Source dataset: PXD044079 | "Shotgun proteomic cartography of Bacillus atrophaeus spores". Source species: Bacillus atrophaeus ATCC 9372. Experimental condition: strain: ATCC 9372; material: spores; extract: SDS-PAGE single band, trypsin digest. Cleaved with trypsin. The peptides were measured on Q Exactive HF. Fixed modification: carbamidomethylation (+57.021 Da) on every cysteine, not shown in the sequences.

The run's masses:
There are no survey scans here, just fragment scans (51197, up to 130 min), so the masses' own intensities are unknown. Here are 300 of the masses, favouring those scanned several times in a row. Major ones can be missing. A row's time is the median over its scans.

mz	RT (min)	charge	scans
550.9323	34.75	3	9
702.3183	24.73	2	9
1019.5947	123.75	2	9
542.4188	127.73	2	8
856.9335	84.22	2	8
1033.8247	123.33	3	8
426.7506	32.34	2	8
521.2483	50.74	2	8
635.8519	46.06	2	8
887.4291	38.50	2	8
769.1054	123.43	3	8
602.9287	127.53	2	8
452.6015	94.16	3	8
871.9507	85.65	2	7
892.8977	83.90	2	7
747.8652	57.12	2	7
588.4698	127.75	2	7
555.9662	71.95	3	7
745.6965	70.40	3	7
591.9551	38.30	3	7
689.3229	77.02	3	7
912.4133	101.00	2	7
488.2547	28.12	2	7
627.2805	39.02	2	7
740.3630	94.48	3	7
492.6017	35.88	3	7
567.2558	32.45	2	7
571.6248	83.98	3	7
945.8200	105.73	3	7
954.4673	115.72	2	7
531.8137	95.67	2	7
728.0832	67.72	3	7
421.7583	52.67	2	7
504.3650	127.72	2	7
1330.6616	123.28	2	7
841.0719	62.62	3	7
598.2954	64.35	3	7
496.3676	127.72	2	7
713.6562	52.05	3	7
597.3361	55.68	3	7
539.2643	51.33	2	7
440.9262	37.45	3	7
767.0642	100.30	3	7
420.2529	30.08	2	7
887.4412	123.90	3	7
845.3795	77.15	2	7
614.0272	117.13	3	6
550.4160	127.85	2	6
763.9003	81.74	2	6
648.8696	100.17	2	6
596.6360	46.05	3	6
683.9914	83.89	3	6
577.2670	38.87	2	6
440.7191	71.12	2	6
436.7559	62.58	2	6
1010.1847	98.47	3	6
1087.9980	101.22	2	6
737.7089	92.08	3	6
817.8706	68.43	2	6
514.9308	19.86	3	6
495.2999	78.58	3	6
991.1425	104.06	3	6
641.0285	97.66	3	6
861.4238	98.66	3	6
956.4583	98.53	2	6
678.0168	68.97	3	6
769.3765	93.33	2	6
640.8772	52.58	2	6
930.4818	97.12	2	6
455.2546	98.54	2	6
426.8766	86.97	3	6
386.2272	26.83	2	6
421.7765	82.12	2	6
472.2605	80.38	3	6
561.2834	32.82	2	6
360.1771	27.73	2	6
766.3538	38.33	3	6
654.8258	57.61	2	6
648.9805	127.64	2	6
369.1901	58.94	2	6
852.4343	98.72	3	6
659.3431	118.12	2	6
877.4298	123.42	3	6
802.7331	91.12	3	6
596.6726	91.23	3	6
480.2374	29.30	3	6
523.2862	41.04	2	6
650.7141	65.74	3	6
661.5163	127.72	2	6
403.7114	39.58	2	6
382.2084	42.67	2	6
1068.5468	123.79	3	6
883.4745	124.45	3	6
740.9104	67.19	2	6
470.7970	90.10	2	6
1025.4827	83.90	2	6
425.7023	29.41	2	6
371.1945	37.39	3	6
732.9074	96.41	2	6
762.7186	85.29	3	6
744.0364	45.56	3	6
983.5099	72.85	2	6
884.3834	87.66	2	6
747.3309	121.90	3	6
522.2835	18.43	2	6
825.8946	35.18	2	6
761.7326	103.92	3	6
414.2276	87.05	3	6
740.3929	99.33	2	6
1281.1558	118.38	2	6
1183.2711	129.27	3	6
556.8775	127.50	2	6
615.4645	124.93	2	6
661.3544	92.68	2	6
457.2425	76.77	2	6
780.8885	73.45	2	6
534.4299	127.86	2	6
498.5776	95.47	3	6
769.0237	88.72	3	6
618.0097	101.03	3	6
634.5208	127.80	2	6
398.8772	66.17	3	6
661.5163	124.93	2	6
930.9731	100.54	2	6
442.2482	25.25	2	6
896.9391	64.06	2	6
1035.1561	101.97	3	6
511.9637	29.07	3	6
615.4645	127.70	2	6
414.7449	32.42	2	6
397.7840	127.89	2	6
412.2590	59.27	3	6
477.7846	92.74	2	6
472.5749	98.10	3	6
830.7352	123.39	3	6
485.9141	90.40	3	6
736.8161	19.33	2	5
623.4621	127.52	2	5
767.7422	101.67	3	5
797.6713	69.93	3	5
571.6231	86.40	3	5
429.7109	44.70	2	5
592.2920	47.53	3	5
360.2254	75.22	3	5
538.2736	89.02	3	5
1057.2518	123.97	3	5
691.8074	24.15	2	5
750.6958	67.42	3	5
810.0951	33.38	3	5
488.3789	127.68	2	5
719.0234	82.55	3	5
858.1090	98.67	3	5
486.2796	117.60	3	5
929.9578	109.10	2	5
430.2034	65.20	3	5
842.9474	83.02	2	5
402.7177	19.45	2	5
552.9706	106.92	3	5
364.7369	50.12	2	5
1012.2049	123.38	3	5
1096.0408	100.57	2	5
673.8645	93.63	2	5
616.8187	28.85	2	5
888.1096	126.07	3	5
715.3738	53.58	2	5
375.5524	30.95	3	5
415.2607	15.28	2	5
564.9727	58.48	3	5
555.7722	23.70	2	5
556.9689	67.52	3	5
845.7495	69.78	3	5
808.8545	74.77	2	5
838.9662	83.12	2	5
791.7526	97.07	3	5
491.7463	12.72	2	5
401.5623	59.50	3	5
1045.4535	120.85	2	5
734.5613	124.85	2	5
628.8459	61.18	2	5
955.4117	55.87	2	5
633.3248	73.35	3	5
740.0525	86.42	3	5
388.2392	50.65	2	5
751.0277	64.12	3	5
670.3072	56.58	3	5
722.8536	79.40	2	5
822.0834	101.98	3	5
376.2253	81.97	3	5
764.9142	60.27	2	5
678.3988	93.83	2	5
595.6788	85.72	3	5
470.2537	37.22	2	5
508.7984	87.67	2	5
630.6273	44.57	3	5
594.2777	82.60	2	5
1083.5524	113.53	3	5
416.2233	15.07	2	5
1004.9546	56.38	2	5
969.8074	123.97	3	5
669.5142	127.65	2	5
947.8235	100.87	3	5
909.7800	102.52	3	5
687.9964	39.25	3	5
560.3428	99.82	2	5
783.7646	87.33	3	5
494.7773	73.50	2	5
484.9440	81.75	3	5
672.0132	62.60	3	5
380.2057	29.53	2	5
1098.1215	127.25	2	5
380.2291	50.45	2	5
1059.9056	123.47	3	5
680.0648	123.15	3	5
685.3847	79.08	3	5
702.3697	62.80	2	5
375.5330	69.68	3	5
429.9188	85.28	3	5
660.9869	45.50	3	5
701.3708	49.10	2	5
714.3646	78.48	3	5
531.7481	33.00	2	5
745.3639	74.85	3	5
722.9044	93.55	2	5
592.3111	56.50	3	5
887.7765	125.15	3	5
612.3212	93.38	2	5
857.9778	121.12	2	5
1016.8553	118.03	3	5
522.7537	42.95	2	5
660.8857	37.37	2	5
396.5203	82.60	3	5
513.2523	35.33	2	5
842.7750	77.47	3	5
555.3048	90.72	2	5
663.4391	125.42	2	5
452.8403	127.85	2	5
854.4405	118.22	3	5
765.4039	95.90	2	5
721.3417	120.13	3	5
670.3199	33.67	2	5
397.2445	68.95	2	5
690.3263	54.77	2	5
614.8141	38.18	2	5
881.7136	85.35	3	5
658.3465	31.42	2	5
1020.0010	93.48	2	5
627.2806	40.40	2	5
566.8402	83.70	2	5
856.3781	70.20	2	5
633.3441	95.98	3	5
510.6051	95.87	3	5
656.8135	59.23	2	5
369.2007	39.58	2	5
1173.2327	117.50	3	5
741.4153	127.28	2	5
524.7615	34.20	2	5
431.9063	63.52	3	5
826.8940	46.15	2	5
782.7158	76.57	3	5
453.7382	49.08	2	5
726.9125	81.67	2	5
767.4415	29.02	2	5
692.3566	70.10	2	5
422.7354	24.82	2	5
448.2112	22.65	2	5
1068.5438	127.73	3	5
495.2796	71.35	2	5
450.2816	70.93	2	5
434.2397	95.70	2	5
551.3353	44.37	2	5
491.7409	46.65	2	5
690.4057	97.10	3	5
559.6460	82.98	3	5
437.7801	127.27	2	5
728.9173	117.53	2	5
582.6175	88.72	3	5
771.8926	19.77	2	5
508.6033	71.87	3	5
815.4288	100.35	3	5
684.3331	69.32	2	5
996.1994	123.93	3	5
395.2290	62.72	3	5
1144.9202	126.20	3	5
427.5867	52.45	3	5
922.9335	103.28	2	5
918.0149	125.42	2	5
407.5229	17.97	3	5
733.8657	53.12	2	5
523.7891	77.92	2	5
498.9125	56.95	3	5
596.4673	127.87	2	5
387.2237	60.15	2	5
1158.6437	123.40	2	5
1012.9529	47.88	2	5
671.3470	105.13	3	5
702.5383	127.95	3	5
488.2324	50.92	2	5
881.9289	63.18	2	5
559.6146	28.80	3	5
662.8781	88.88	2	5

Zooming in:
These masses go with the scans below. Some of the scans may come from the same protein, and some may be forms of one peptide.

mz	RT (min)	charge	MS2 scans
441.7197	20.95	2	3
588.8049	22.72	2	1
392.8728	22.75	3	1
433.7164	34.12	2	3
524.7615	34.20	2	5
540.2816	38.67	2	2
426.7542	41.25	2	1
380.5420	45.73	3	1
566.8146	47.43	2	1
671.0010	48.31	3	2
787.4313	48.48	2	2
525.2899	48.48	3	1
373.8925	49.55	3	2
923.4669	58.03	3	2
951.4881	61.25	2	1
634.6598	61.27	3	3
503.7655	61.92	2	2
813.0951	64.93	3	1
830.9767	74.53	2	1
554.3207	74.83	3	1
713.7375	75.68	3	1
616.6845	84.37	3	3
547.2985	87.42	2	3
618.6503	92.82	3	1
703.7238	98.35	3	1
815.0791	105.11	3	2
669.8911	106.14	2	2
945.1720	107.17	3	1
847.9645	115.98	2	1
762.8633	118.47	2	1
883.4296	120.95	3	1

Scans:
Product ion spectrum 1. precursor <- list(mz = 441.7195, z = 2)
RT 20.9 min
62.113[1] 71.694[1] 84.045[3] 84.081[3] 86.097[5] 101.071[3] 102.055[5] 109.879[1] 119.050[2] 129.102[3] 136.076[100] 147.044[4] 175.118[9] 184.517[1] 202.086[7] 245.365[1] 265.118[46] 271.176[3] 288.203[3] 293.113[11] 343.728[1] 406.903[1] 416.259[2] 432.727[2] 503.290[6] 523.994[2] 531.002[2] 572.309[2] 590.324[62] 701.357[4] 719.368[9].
Proposed sequence: YESSQIR
Probability: 99%
Source protein: Glycosyltransferase (BATR1942_14760, A0ABM5M178)
Identified fragments:
175.118 y1
288.203 y2
416.259 y3
503.290 y4
590.324 y5
719.368 y6
293.113 b2
271.176 y2-17
572.309 y5-18
701.357 y6-18
265.118 a2
84.045 imm E-18
86.097 imm L/I
101.071 imm Q
102.055 imm E
136.076 imm Y

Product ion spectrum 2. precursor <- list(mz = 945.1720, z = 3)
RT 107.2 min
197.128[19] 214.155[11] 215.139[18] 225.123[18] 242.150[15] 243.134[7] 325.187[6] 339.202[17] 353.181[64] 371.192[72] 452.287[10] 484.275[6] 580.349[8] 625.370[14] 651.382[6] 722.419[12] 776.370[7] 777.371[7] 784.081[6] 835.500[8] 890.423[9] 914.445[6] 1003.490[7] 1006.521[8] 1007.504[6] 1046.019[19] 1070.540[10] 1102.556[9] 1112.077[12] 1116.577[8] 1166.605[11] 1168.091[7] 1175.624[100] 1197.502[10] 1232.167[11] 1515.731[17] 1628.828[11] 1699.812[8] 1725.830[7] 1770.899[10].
Proposed sequence: EIQIPIQLQAAISEEKQSSDHIDLK
Probability: 90%
Source protein: Glycosyltransferase (BATR1942_14760, A0ABM5M178)
Identified fragments:
625.370 y5
914.445 y8
1515.731 y13
1628.828 y14
1770.899 y16
1006.521 y18^2
1070.540 y19^2
1175.624 y21^2
1232.167 y22^2
243.134 b2
371.192 b3
484.275 b4
1166.605 y21-18^2
225.123 b2-18
353.181 b3-18
215.139 a2
214.155 int(IQ-28)
242.150 int(IQ)
339.202 int(QIP)
452.287 int(IQIP)
580.349 int(PIQLQ)
651.382 int(PIQLQA)

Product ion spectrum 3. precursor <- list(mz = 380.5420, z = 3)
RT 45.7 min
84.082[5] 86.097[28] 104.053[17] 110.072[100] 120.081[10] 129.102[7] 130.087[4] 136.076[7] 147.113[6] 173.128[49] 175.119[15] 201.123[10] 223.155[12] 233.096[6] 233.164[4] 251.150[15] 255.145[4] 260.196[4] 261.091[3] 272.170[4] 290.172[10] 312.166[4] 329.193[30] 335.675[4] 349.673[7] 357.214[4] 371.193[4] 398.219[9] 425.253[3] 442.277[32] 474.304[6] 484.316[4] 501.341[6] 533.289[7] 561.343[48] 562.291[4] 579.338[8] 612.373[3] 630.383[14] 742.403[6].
Proposed sequence: HLFYHLGPR
Probability: 99%
Source protein: Glycosyltransferase (BATR1942_14760, A0ABM5M178)
Identified fragments:
175.119 y1
272.170 y2
329.193 y3
442.277 y4
579.338 y5
290.172 y5^2
742.403 y6
251.150 b2
398.219 b3
349.673 b5^2
255.145 y2-17
312.166 y3-17
425.253 y4-17
223.155 a2
86.097 imm L/I
110.072 imm H
120.081 imm F
136.076 imm Y

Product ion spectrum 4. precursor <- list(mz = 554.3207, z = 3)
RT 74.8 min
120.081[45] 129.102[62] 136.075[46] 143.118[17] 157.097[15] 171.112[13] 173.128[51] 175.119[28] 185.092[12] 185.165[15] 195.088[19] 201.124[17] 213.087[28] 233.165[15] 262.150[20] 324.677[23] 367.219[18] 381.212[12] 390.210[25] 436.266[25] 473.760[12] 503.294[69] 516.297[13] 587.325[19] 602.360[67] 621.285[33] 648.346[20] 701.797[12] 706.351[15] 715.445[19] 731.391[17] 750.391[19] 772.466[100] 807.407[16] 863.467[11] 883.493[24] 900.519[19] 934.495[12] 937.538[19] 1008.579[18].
Proposed sequence: GHKIPDIQGLVLQSR
Probability: 99%
Source protein: Glycosyltransferase (BATR1942_14760, A0ABM5M178)
Identified fragments:
175.119 y1
262.150 y2
390.210 y3
503.294 y4
602.360 y5
715.445 y6
772.466 y7
900.519 y8
195.088 b2
436.266 b4
648.346 b6
324.677 b6^2
473.760 b9^2
883.493 y8-17
516.297 b5-17
143.118 int(GL-28)
171.112 int(GL)
185.092 int(PD-28)
213.087 int(PD)

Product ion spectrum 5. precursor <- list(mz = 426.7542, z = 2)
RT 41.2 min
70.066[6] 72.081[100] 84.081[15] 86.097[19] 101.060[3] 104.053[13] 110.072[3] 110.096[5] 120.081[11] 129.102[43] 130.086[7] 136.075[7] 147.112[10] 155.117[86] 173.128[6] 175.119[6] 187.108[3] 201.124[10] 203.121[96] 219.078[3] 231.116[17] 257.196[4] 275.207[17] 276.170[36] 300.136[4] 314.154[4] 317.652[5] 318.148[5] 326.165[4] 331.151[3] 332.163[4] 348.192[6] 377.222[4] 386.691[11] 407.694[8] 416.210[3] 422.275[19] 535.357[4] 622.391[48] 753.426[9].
Proposed sequence: VMSIFKK
Probability: 99%
Source protein: Glycosyltransferase (BATR1942_14760, A0ABM5M178)
Identified fragments:
147.112 y1
275.207 y2
422.275 y3
535.357 y4
622.391 y5
753.426 y6
377.222 y6^2
231.116 b2
318.148 b3
129.102 y1-18
130.086 y1-17
257.196 y2-18
300.136 b3-18
203.121 a2
173.128 int(SI-28)
201.124 int(SI)
219.078 int(MS)
276.170 int(FK)
314.154 int(MSI-18)
332.163 int(MSI)
348.192 int(SIF)
72.081 imm V
84.081 imm K-17
86.097 imm L/I
104.053 imm M
120.081 imm F

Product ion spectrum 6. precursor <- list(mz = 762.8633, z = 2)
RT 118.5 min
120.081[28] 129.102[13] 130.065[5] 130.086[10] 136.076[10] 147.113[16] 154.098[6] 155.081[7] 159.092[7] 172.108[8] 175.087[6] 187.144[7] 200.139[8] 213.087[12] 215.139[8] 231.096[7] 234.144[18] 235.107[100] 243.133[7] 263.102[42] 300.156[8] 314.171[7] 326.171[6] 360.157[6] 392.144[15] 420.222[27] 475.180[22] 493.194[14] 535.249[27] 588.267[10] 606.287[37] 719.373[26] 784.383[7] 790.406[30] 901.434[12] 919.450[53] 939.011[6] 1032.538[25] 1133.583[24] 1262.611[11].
Proposed sequence: DFETLEALADWSK
Probability: 99%
Source protein: Glycosyltransferase (BATR1942_14760, A0ABM5M178)
Identified fragments:
147.113 y1
234.144 y2
420.222 y3
535.249 y4
719.373 y6
790.406 y7
1032.538 y9
1133.583 y10
1262.611 y11
263.102 b2
392.144 b3
493.194 b4
606.287 b5
919.450 b8
129.102 y1-18
130.086 y1-17
475.180 b4-18
588.267 b5-18
901.434 b8-18
235.107 a2
187.144 int(TL-28)
213.087 int(ET-18)
215.139 int(TL)
231.096 int(ET)
243.133 int(LE)
300.156 int(LAD)
314.171 int(LEA)
120.081 imm F
159.092 imm W

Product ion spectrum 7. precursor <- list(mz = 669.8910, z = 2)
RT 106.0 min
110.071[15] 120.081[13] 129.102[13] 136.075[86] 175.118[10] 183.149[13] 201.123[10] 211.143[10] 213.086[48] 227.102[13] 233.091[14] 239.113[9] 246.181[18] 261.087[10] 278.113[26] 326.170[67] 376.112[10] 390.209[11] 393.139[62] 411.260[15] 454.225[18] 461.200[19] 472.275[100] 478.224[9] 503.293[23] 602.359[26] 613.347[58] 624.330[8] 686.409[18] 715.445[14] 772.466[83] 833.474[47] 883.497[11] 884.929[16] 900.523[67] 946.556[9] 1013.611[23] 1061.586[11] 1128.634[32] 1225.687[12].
Against scan 4, the neutral mass is about 322.17 Da lighter. The peaks in common include that scan's y1, y3, y4, y5, y6, y7 and y8. Shifted by that mass: scan 4's b6 to 326.170 (b3 here).
Proposed sequence: IPDIQGLVLQSR
Probability: 99%
Source protein: Glycosyltransferase (BATR1942_14760, A0ABM5M178)
Identified fragments:
175.118 y1
390.209 y3
503.293 y4
602.359 y5
715.445 y6
772.466 y7
900.523 y8
1013.611 y9
1128.634 y10
1225.687 y11
613.347 y11^2
211.143 b2
326.170 b3
624.330 b6
883.497 y8-17
183.149 a2
213.086 int(PD)
454.225 int(PDIQ)
Another precursor seems to contribute: YNDIFTIPEVK, 2+, precursor 669.85. Ions: y2 246.181, b2 278.113, b3 393.139, y4 472.275, y6 686.409, y7 833.474, y8 946.556, y9 1061.586

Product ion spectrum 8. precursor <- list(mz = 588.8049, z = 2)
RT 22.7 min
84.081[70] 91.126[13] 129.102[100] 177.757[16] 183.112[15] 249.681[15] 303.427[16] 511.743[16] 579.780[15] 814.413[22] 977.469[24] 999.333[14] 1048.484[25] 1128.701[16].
Proposed sequence: KAYYDKFNK
Probability: 90%
Source protein: Glycosyltransferase (BATR1942_14760, A0ABM5M178)
Identified fragments:
814.413 y6
977.469 y7
129.102 y1-18
183.112 b2-17
84.081 imm K-17

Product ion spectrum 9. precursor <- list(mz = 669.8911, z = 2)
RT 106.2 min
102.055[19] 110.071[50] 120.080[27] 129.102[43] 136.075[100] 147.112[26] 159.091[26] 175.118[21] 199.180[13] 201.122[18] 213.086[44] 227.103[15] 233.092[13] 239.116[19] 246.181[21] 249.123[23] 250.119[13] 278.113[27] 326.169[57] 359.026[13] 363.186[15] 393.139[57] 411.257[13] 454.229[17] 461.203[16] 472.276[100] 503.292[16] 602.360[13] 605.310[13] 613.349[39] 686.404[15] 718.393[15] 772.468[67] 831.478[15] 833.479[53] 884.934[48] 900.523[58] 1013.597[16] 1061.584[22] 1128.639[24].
The same precursor as scan 7 and at about the same time. The peaks in common include scan 7's y1, y4, y5, y7, y8, y9, y10 and y11^2.
Proposed sequence: IPDIQGLVLQSR
Probability: 99%
Source protein: Glycosyltransferase (BATR1942_14760, A0ABM5M178)
Identified fragments:
175.118 y1
503.292 y4
602.360 y5
772.468 y7
900.523 y8
1013.597 y9
1128.639 y10
613.349 y11^2
326.169 b3
454.229 int(PDIQ)
Another precursor seems to contribute: YNDIFTIPEVK, 2+, precursor 669.85. Ions: y1 147.112, y2 246.181, b2 278.113, b3 393.139, y4 472.276, y6 686.404, y7 833.479, y9 1061.584

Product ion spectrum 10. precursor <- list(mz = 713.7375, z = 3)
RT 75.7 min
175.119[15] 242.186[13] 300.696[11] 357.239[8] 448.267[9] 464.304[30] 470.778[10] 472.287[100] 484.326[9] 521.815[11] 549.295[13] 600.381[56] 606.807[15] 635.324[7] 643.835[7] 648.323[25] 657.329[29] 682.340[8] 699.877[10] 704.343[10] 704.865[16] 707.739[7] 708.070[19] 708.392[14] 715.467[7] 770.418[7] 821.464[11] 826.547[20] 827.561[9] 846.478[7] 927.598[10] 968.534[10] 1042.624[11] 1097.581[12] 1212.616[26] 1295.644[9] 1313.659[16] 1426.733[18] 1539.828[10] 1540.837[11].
Proposed sequence: YKRPYLFEDTIIKPISR
Probability: 99%
Source protein: Glycosyltransferase (BATR1942_14760, A0ABM5M178)
Identified fragments:
175.119 y1
472.287 y4
600.381 y5
300.696 y5^2
357.239 y6^2
826.547 y7
927.598 y8
464.304 y8^2
1042.624 y9
521.815 y9^2
846.478 y14^2
448.267 b3
708.392 b5
821.464 b6
968.534 b7
1097.581 b8
549.295 b8^2
1212.616 b9
606.807 b9^2
1313.659 b10
657.329 b10^2
1426.733 b11
1539.828 b12
770.418 b12^2
1295.644 b10-18
648.323 b10-18^2
704.865 b11-18^2
707.739 prec-18^3
708.070 prec-17^3
242.186 int(IK)
1540.837 b12 13C

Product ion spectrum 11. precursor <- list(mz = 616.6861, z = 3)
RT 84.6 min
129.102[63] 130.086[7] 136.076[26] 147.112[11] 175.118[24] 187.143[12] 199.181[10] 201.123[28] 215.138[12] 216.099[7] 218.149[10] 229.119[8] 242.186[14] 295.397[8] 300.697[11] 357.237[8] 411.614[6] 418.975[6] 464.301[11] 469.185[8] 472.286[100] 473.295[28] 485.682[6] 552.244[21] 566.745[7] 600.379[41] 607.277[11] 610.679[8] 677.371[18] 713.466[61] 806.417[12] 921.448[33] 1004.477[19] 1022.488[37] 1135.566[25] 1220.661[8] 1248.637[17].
Compared with scan 10, this peptide measures about 291.15 Da lighter. Shared peaks include scan 10's y1, y4, y5, y5^2, y6^2 and y8^2. Moved by the same mass: that scan's b7 to 677.371 (b5 here), b8 to 806.417 (b6 here), b9 to 921.448 (b7 here), b10 to 1022.488 (b8 here), b11 to 1135.566 (b9 here).
Proposed sequence: RPYLFEDTIIKPISR
Probability: 99%
Source protein: Glycosyltransferase (BATR1942_14760, A0ABM5M178)
Identified fragments:
175.118 y1
472.286 y4
600.379 y5
300.697 y5^2
713.466 y6
357.237 y6^2
464.301 y8^2
677.371 b5
806.417 b6
921.448 b7
1022.488 b8
1135.566 b9
1004.477 b8-18
610.679 prec-18^3
187.143 int(TI-28)
201.123 int(IS)
215.138 int(TI)
242.186 int(IK)
136.076 imm Y

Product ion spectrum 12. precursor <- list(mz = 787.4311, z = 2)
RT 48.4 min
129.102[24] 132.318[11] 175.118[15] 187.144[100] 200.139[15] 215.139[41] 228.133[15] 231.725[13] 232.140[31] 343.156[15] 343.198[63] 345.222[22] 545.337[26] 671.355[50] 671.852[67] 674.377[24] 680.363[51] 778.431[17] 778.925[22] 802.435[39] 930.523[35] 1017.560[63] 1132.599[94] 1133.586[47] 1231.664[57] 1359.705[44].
Proposed sequence: TIQVDSKQETVIGR
Probability: 99%
Source protein: Glycosyltransferase (BATR1942_14760, A0ABM5M178)
Identified fragments:
175.118 y1
232.140 y2
345.222 y3
545.337 y5
674.377 y6
802.435 y7
930.523 y8
1017.560 y9
1132.599 y10
1231.664 y11
1359.705 y12
680.363 y12^2
215.139 b2
343.198 b3
671.852 b12^2
671.355 y12-18^2
187.144 a2
778.431 prec-18^2
778.925 prec-17^2
200.139 int(QV-28)
228.133 int(QV)

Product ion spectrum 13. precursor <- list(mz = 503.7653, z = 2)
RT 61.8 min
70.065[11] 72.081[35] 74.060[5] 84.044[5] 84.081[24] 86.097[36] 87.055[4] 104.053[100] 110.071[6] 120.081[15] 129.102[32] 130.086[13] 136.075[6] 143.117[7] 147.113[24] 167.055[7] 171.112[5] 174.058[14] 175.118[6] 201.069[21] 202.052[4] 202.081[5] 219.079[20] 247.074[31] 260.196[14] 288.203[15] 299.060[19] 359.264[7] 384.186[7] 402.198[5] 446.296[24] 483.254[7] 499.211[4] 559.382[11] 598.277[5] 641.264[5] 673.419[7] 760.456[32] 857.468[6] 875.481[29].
Proposed sequence: MDSNISVLK
Probability: 99%
Source protein: Glycosyltransferase (BATR1942_14760, A0ABM5M178)
Identified fragments:
147.113 y1
260.196 y2
359.264 y3
446.296 y4
559.382 y5
673.419 y6
760.456 y7
875.481 y8
247.074 b2
129.102 y1-18
130.086 y1-17
857.468 y8-18
219.079 a2
202.081 int(SN)
402.198 int(SNIS)
72.081 imm V
84.081 imm K-17
86.097 imm L/I
87.055 imm N
104.053 imm M

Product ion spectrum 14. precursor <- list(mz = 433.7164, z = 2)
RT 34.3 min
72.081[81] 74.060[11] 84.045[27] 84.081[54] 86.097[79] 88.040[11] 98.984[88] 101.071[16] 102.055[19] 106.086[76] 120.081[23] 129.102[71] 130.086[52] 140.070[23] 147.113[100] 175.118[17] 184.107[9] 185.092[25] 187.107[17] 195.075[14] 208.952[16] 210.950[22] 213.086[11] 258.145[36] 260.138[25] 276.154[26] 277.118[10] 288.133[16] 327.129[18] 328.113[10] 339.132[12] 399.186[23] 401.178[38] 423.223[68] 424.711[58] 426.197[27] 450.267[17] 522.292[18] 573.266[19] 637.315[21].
Proposed sequence: QTDVFEK
Probability: 98%
Source protein: Glycosyltransferase (BATR1942_14760, A0ABM5M178)
Identified fragments:
147.113 y1
276.154 y2
423.223 y3
522.292 y4
637.315 y5
129.102 y1-18
130.086 y1-17
258.145 y2-18
213.086 b2-17
327.129 b3-18
328.113 b3-17
426.197 b4-18
573.266 b5-18
101.071 a1
424.711 prec-18^2
277.118 int(FE)
72.081 imm V
74.060 imm T
84.045 imm E-18
84.081 imm K-17
88.040 imm D
102.055 imm E
120.081 imm F

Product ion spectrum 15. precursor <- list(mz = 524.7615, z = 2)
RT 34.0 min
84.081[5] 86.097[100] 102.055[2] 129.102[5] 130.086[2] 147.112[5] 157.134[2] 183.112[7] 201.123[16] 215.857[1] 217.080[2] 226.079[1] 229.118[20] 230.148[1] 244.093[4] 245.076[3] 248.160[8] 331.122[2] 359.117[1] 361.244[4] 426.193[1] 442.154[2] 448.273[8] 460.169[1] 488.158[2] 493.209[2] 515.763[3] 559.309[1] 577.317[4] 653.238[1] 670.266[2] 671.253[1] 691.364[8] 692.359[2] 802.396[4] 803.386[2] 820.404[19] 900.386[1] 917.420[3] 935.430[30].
Proposed sequence: IDENESLTK
Probability: 99%
Source protein: Glycosyltransferase (BATR1942_14760, A0ABM5M178)
Identified fragments:
147.112 y1
248.160 y2
361.244 y3
448.273 y4
577.317 y5
691.364 y6
820.404 y7
935.430 y8
229.118 b2
129.102 y1-18
130.086 y1-17
230.148 y2-18
559.309 y5-18
802.396 y7-18
917.420 y8-18
670.266 b6-18
671.253 b6-17
201.123 a2
217.080 int(ES)
244.093 int(EN)
245.076 int(DE)
331.122 int(NES)
359.117 int(DEN)
460.169 int(ENES)
488.158 int(DENE)
84.081 imm K-17
86.097 imm L/I
102.055 imm E

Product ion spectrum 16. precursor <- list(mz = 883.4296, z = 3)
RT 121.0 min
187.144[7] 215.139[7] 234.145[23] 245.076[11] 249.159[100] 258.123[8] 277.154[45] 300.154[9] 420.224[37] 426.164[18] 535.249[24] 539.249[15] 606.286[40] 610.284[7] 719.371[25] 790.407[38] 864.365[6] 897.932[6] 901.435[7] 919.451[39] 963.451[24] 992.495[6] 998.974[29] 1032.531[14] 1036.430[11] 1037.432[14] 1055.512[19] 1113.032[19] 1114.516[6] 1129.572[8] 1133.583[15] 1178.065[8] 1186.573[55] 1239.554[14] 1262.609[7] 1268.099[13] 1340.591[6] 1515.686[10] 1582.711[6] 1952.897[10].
Relative to scan 6, this peptide measures about 1123.55 Da heavier. Shared peaks include scan 6's y2, y3, y4, y6, y7, y9, y10 and y11. Shifted by that mass: scan 6's b3 to 1515.686 (b12 here).
Proposed sequence: IYFDLAMNRDFETLEALADWSK
Probability: 99%
Source protein: Glycosyltransferase (BATR1942_14760, A0ABM5M178)
Identified fragments:
234.145 y2
420.224 y3
535.249 y4
606.286 y5
719.371 y6
790.407 y7
919.451 y8
1032.531 y9
1133.583 y10
1262.609 y11
897.932 y15^2
963.451 y16^2
998.974 y17^2
1055.512 y18^2
1113.032 y19^2
1186.573 y20^2
1268.099 y21^2
277.154 b2
539.249 b4
1515.686 b12
901.435 y8-18
249.159 a2
187.144 int(TL-28)
215.139 int(TL)
300.154 int(DLA)
426.164 int(YFD)

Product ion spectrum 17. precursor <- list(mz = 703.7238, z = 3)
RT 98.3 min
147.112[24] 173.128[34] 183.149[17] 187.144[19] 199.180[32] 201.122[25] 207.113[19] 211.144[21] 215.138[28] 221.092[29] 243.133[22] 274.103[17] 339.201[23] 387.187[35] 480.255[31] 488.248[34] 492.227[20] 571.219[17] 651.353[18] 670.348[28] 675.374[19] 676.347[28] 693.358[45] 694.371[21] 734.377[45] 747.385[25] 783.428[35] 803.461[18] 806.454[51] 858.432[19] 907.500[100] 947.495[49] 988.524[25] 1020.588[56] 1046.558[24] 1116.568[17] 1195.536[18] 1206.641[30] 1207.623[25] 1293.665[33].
Proposed sequence: NGKEIQIPIQLQAAISEEK
Probability: 90%
Source protein: Glycosyltransferase (BATR1942_14760, A0ABM5M178)
Identified fragments:
147.112 y1
492.227 y4
676.347 y6
747.385 y7
988.524 y9
670.348 b6
783.428 b7
387.187 y3-18
339.201 int(QIP)

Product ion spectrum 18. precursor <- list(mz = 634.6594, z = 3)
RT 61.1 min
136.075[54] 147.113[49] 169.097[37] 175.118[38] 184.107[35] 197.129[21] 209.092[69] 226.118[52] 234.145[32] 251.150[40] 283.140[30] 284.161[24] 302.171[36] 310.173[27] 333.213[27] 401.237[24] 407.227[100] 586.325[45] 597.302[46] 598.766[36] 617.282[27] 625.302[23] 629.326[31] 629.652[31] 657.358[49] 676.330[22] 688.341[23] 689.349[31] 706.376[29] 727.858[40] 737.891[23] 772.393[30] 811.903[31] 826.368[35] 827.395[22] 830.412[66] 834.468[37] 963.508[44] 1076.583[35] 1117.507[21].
Proposed sequence: NKGESYFIEKEGLPYK
Probability: 99%
Source protein: Glycosyltransferase (BATR1942_14760, A0ABM5M178)
Identified fragments:
147.113 y1
310.173 y2
407.227 y3
706.376 y6
834.468 y7
963.508 y8
1076.583 y9
830.412 y14^2
826.368 b7
689.349 y6-17
226.118 b2-17
283.140 b3-17
136.075 imm Y

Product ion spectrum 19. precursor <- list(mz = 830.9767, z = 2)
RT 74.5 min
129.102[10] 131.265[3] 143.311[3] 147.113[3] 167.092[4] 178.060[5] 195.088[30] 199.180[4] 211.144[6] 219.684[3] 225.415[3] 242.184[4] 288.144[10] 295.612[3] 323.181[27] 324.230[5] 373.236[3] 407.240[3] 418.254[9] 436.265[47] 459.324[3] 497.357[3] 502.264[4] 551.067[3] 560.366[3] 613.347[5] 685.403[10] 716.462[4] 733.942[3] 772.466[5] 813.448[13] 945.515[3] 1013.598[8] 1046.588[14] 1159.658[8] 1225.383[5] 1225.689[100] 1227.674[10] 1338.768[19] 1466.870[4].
The same neutral mass as scan 4, at another charge and at about the same time. The peaks in common include that scan's b2, b4 and y7.
Proposed sequence: GHKIPDIQGLVLQSR
Probability: 90%
Source protein: Glycosyltransferase (BATR1942_14760, A0ABM5M178)
Identified fragments:
772.466 y7
1013.598 y9
1225.689 y11
613.347 y11^2
1338.768 y12
1466.870 y13
733.942 y13^2
195.088 b2
323.181 b3
436.265 b4
418.254 b4-18
167.092 a2
211.144 int(IP)
242.184 int(KI)

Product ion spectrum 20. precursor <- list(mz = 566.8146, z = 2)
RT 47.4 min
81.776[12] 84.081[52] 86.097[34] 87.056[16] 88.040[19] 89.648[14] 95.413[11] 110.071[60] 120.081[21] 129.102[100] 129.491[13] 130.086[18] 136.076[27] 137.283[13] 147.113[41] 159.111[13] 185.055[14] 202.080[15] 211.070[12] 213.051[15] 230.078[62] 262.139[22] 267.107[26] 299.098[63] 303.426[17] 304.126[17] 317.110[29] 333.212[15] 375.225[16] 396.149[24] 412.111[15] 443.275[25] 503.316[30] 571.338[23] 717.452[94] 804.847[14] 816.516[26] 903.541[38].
Proposed sequence: DNSVTIKLDK
Probability: 99%
Source protein: Glycosyltransferase (BATR1942_14760, A0ABM5M178)
Identified fragments:
147.113 y1
262.139 y2
375.225 y3
503.316 y4
717.452 y6
816.516 y7
903.541 y8
230.078 b2
317.110 b3
129.102 y1-18
130.086 y1-17
443.275 y8-18^2
213.051 b2-17
299.098 b3-18
88.040 a1
202.080 a2
84.081 imm K-17
86.097 imm L/I
87.056 imm N

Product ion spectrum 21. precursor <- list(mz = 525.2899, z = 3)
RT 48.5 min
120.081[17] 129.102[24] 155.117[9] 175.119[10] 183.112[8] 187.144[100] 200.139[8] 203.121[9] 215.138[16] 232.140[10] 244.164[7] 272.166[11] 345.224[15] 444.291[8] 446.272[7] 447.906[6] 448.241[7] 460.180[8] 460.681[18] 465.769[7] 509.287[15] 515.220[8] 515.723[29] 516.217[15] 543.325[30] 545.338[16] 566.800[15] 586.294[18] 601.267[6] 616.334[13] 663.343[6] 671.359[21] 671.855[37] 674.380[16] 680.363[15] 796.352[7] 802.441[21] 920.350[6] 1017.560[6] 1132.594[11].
The same neutral mass as scan 12, at another charge and at about the same time. Shared peaks include scan 12's y2, y3, y5, y6, y7, y9, y10 and y12^2.
Proposed sequence: TIQVDSKQETVIGR
Probability: 99%
Source protein: Glycosyltransferase (BATR1942_14760, A0ABM5M178)
Identified fragments:
175.119 y1
232.140 y2
345.224 y3
444.291 y4
545.338 y5
674.380 y6
802.441 y7
465.769 y8^2
1017.560 y9
509.287 y9^2
1132.594 y10
566.800 y10^2
616.334 y11^2
680.363 y12^2
215.138 b2
671.855 b12^2
671.359 y12-18^2
663.343 b12-17^2
187.144 a2

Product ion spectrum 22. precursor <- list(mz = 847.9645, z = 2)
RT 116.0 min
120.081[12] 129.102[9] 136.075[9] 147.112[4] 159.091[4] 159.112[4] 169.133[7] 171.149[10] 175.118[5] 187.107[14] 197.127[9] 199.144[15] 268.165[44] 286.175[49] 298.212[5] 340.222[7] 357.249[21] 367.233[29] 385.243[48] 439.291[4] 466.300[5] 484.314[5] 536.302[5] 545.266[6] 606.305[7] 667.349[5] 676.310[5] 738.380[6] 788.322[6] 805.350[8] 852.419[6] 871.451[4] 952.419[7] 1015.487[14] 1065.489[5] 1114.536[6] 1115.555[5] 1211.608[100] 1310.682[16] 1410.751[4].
Proposed sequence: VSVVVPVYNAMEFLK
Probability: 99%
Source protein: Glycosyltransferase (BATR1942_14760, A0ABM5M178)
Identified fragments:
147.112 y1
536.302 y4
667.349 y5
738.380 y6
852.419 y7
1015.487 y8
1211.608 y10
606.305 y10^2
1310.682 y11
187.107 b2
286.175 b3
385.243 b4
484.314 b5
129.102 y1-18
268.165 b3-18
367.233 b4-18
466.300 b5-18
159.112 a2
357.249 a4
169.133 int(VP-28)
171.149 int(VV-28)
197.127 int(VP)
199.144 int(VV)
298.212 int(VVV)
545.266 int(PVYNA)
676.310 int(PVYNAM)
120.081 imm F
136.075 imm Y

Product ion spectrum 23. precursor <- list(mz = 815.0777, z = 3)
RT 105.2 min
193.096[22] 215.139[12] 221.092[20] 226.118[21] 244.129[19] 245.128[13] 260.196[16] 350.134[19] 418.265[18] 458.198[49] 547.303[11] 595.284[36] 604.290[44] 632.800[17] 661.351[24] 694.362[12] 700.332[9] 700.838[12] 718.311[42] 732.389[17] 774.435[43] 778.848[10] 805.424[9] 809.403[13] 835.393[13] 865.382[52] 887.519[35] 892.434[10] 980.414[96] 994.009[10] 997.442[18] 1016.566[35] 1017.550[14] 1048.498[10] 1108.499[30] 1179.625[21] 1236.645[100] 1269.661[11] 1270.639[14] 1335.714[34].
Proposed sequence: ADRDPYFDKVGYEILNESALK
Probability: 99%
Source protein: Glycosyltransferase (BATR1942_14760, A0ABM5M178)
Identified fragments:
260.196 y2
418.265 y4
547.303 y5
661.351 y6
774.435 y7
887.519 y8
1016.566 y9
1179.625 y10
1236.645 y11
1335.714 y12
458.198 b4
718.311 b6
865.382 b7
980.414 b8
1108.499 b9
604.290 b10^2
632.800 b11^2
778.848 b13^2
835.393 b14^2
221.092 b4-17^2
595.284 b10-18^2
809.403 prec-17^3
244.129 int(DK)
350.134 int(GYE)

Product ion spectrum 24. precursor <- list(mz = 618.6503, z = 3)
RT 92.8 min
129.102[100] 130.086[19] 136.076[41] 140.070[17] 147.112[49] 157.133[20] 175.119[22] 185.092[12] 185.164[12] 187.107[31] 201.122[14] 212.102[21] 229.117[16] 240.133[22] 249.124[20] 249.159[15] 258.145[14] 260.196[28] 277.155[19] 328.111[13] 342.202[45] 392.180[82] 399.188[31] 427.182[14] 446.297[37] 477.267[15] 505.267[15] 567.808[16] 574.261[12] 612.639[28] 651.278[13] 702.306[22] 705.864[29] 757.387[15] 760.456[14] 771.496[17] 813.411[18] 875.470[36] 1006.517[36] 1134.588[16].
Relative to scan 13, the neutral mass is about 847.41 Da heavier. The peaks in common include scan 13's y1, y2, y4, y7 and y8.
Proposed sequence: QTDVFEKMDSNISVLK
Probability: 99%
Source protein: Glycosyltransferase (BATR1942_14760, A0ABM5M178)
Identified fragments:
147.112 y1
260.196 y2
446.297 y4
760.456 y7
875.470 y8
1006.517 y9
567.808 y10^2
705.864 y12^2
129.102 y1-18
130.086 y1-17
212.102 b2-18
328.111 b3-17
427.182 b4-17
702.306 b6-18
612.639 prec-18^3

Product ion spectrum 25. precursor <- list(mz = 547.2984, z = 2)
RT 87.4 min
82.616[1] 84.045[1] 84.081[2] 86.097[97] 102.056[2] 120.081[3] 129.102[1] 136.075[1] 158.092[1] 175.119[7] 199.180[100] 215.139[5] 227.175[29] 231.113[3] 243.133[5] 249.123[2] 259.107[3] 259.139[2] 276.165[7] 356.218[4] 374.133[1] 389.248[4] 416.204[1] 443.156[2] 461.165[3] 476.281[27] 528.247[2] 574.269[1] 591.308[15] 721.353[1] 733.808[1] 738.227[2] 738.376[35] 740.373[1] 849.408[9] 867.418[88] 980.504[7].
Proposed sequence: LIEFDSITR
Probability: 99%
Source protein: Glycosyltransferase (BATR1942_14760, A0ABM5M178)
Identified fragments:
175.119 y1
276.165 y2
389.248 y3
476.281 y4
591.308 y5
738.376 y6
867.418 y7
980.504 y8
227.175 b2
356.218 b3
158.092 y1-17
259.139 y2-17
721.353 y6-17
849.408 y7-18
199.180 a2
215.139 int(IT)
243.133 int(IE)
84.045 imm E-18
86.097 imm L/I
102.056 imm E
120.081 imm F

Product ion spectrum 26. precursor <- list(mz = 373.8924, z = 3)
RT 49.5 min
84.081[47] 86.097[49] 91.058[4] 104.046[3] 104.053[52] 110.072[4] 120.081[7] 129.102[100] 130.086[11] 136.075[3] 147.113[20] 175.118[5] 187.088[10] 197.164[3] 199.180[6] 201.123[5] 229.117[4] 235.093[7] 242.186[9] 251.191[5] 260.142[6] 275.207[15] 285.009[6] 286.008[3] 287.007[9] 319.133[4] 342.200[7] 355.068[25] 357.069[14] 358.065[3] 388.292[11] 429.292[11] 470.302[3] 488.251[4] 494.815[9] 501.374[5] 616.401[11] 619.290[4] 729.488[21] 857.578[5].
Proposed sequence: MMKLDIIKK
Probability: 99%
Source protein: Glycosyltransferase (BATR1942_14760, A0ABM5M178)
Identified fragments:
147.113 y1
275.207 y2
388.292 y3
501.374 y4
251.191 y4^2
616.401 y5
729.488 y6
857.578 y7
429.292 y7^2
494.815 y8^2
619.290 b5
129.102 y1-18
130.086 y1-17
187.088 b3-18^2
235.093 a2
201.123 int(LD-28)
229.117 int(LD)
242.186 int(KL)
260.142 int(MK)
342.200 int(LDI)
488.251 int(MKLD)
84.081 imm K-17
86.097 imm L/I
104.053 imm M

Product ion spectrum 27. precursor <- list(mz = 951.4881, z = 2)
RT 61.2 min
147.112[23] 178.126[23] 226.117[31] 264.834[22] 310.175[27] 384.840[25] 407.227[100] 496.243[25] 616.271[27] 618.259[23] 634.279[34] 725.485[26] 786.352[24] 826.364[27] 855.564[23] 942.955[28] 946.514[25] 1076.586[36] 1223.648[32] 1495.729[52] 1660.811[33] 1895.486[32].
The same neutral mass as scan 18, in a different charge state and at about the same time. Shared peaks include that scan's b7, y1, y2, y3 and y9.
Proposed sequence: NKGESYFIEKEGLPYK
Probability: 90%
Source protein: Glycosyltransferase (BATR1942_14760, A0ABM5M178)
Identified fragments:
147.112 y1
310.175 y2
407.227 y3
1076.586 y9
1223.648 y10
826.364 b7
1495.729 b13
226.117 b2-17
942.955 prec-17^2

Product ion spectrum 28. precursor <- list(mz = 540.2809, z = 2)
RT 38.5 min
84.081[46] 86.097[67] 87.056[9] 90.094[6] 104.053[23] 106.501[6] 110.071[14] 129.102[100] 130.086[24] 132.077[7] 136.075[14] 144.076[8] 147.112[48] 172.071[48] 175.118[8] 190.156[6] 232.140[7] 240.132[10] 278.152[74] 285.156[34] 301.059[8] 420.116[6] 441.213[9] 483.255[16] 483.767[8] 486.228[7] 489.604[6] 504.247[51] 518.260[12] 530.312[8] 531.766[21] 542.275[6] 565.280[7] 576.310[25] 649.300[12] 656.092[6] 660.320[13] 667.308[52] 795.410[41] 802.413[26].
Proposed sequence: NGIKYPEMK
Probability: 99%
Source protein: Glycosyltransferase (BATR1942_14760, A0ABM5M178)
Identified fragments:
147.112 y1
278.152 y2
504.247 y4
667.308 y5
795.410 y6
483.255 y8^2
172.071 b2
285.156 b3
576.310 b5
802.413 b7
129.102 y1-18
130.086 y1-17
649.300 y5-18
87.056 a1
144.076 a2
531.766 prec-17^2
518.260 int(KYPE)
84.081 imm K-17
86.097 imm L/I
104.053 imm M
136.075 imm Y

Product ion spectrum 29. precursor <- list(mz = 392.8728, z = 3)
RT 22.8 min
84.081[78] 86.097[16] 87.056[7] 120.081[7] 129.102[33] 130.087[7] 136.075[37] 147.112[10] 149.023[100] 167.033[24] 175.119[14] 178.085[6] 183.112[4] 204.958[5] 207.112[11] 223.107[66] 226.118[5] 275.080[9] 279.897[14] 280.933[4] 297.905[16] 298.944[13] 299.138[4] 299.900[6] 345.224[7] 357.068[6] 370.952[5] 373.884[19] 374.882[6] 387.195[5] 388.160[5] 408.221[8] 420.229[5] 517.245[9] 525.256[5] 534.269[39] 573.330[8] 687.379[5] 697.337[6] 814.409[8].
Proposed sequence: KAYYDKFNK
Probability: 90%
Source protein: Glycosyltransferase (BATR1942_14760, A0ABM5M178)
Identified fragments:
147.112 y1
408.221 y3
814.409 y6
129.102 y1-18
130.087 y1-17
183.112 b2-17
387.195 prec-17^3
84.081 imm K-17
87.056 imm N
120.081 imm F
136.075 imm Y

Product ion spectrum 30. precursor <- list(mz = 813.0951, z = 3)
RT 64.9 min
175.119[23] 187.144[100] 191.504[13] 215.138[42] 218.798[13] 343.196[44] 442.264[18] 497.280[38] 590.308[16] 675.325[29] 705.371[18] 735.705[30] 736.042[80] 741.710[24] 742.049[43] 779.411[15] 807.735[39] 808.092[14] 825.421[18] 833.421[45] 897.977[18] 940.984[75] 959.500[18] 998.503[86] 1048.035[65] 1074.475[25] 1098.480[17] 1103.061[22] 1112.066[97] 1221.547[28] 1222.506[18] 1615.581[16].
Compared with scan 21, the neutral mass is about 863.42 Da heavier. Recurring here: that scan's b2 and y1. Moved by the same mass, divided by the ion's charge: that scan's y9^2 to 940.984 (y16^2 here), y10^2 to 998.503 (y17^2 here), y11^2 to 1048.035 (y18^2 here), y12^2 to 1112.066 (y19^2 here).
Proposed sequence: TIQVDSKQETVIGRYESSQIR
Probability: 90%
Source protein: Glycosyltransferase (BATR1942_14760, A0ABM5M178)
Identified fragments:
175.119 y1
833.421 y14^2
940.984 y16^2
998.503 y17^2
1048.035 y18^2
1112.066 y19^2
741.710 y19^3
779.411 y20^3
215.138 b2
343.196 b3
442.264 b4
1103.061 y19-18^2
187.144 a2
742.049 y19^3 13C

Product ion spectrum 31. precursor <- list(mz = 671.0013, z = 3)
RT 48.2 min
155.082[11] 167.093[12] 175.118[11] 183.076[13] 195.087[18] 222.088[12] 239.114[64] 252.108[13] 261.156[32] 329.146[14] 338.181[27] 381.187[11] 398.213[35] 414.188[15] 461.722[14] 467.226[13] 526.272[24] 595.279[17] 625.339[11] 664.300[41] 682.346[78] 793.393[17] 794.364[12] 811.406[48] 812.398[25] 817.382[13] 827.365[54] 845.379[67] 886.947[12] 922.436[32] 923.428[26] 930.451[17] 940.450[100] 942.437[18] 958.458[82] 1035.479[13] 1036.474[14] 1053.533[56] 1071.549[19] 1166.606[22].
Proposed sequence: THVEQSYLIEEGVQHNK
Probability: 99%
Source protein: Glycosyltransferase (BATR1942_14760, A0ABM5M178)
Identified fragments:
261.156 y2
398.213 y3
526.272 y4
625.339 y5
811.406 y7
940.450 y8
1053.533 y9
1166.606 y10
886.947 y15^2
239.114 b2
338.181 b3
467.226 b4
595.279 b5
845.379 b7
958.458 b8
1071.549 b9
381.187 y3-17
793.393 y7-18
922.436 y8-18
923.428 y8-17
461.722 y8-18^2
664.300 b6-18
827.365 b7-18
414.188 b7-18^2
817.382 a7
252.108 int(HN)

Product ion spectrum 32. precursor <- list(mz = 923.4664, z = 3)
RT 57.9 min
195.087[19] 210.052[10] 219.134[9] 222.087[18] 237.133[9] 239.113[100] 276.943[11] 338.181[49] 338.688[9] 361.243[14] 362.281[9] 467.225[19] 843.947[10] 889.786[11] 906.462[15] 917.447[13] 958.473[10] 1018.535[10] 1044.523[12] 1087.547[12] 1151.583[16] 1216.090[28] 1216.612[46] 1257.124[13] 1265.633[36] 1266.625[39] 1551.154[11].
Relative to scan 31, the neutral mass is about 757.40 Da heavier. Recurring here: scan 31's b2, b3, b4 and b8. Moved by the same mass, divided by the ion's charge: that scan's y2 to 1018.535 (y9 here), y15^2 to 1265.633 (y22^2 here).
Proposed sequence: THVEQSYLIEEGVQHNKDNSVTIK
Probability: 90%
Source protein: Glycosyltransferase (BATR1942_14760, A0ABM5M178)
Identified fragments:
361.243 y3
1018.535 y9
1087.547 y19^2
1151.583 y20^2
1216.090 y21^2
1265.633 y22^2
889.786 y23^3
239.113 b2
338.181 b3
467.225 b4
958.473 b8
1266.625 y11-17
1257.124 y22-17^2
917.447 prec-18^3
237.133 int(HV)

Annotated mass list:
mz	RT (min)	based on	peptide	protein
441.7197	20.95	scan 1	YESSQIR	Glycosyltransferase (A0ABM5M178)
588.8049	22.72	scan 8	KAYYDKFNK	Glycosyltransferase (A0ABM5M178)
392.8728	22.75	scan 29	KAYYDKFNK	Glycosyltransferase (A0ABM5M178)
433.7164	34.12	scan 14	QTDVFEK	Glycosyltransferase (A0ABM5M178)
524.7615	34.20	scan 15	IDENESLTK	Glycosyltransferase (A0ABM5M178)
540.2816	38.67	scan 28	NGIKYPEMK	Glycosyltransferase (A0ABM5M178)
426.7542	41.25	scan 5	VMSIFKK	Glycosyltransferase (A0ABM5M178)
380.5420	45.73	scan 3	HLFYHLGPR	Glycosyltransferase (A0ABM5M178)
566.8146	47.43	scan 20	DNSVTIKLDK	Glycosyltransferase (A0ABM5M178)
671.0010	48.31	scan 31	THVEQSYLIEEGVQHNK	Glycosyltransferase (A0ABM5M178)
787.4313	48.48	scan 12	TIQVDSKQETVIGR	Glycosyltransferase (A0ABM5M178)
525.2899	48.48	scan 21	TIQVDSKQETVIGR	Glycosyltransferase (A0ABM5M178)
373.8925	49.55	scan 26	MMKLDIIKK	Glycosyltransferase (A0ABM5M178)
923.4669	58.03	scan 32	THVEQSYLIEEGVQHNKDNSVTIK	Glycosyltransferase (A0ABM5M178)
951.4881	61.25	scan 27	NKGESYFIEKEGLPYK	Glycosyltransferase (A0ABM5M178)
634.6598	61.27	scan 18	NKGESYFIEKEGLPYK	Glycosyltransferase (A0ABM5M178)
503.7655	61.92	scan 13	MDSNISVLK	Glycosyltransferase (A0ABM5M178)
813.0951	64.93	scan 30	TIQVDSKQETVIGRYESSQIR	Glycosyltransferase (A0ABM5M178)
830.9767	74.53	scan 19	GHKIPDIQGLVLQSR	Glycosyltransferase (A0ABM5M178)
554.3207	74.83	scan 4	GHKIPDIQGLVLQSR	Glycosyltransferase (A0ABM5M178)
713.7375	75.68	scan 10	YKRPYLFEDTIIKPISR	Glycosyltransferase (A0ABM5M178)
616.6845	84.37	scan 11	RPYLFEDTIIKPISR	Glycosyltransferase (A0ABM5M178)
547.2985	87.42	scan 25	LIEFDSITR	Glycosyltransferase (A0ABM5M178)
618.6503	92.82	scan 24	QTDVFEKMDSNISVLK	Glycosyltransferase (A0ABM5M178)
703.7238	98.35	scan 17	NGKEIQIPIQLQAAISEEK	Glycosyltransferase (A0ABM5M178)
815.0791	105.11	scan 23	ADRDPYFDKVGYEILNESALK	Glycosyltransferase (A0ABM5M178)
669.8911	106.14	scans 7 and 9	IPDIQGLVLQSR	Glycosyltransferase (A0ABM5M178)
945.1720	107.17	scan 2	EIQIPIQLQAAISEEKQSSDHIDLK	Glycosyltransferase (A0ABM5M178)
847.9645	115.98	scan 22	VSVVVPVYNAMEFLK	Glycosyltransferase (A0ABM5M178)
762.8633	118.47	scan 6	DFETLEALADWSK	Glycosyltransferase (A0ABM5M178)
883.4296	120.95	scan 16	IYFDLAMNRDFETLEALADWSK	Glycosyltransferase (A0ABM5M178)

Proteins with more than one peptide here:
- Scans 1, 2, 3, 4, 5, 6, 7, 8, 9, 10, 11, 12, 13, 14, 15, 16, 17, 18, 19, 20, 21, 22, 23, 24, 25, 26, 27, 28, 29, 30, 31 and 32: 27 peptides of Glycosyltransferase (BATR1942_14760, A0ABM5M178). These scans cover residues 11-31, 36-50, 154-174, 184-192, 195-212, 243-267, 286-294, 308-378, 384-411 and 416-457 of its 520 residues.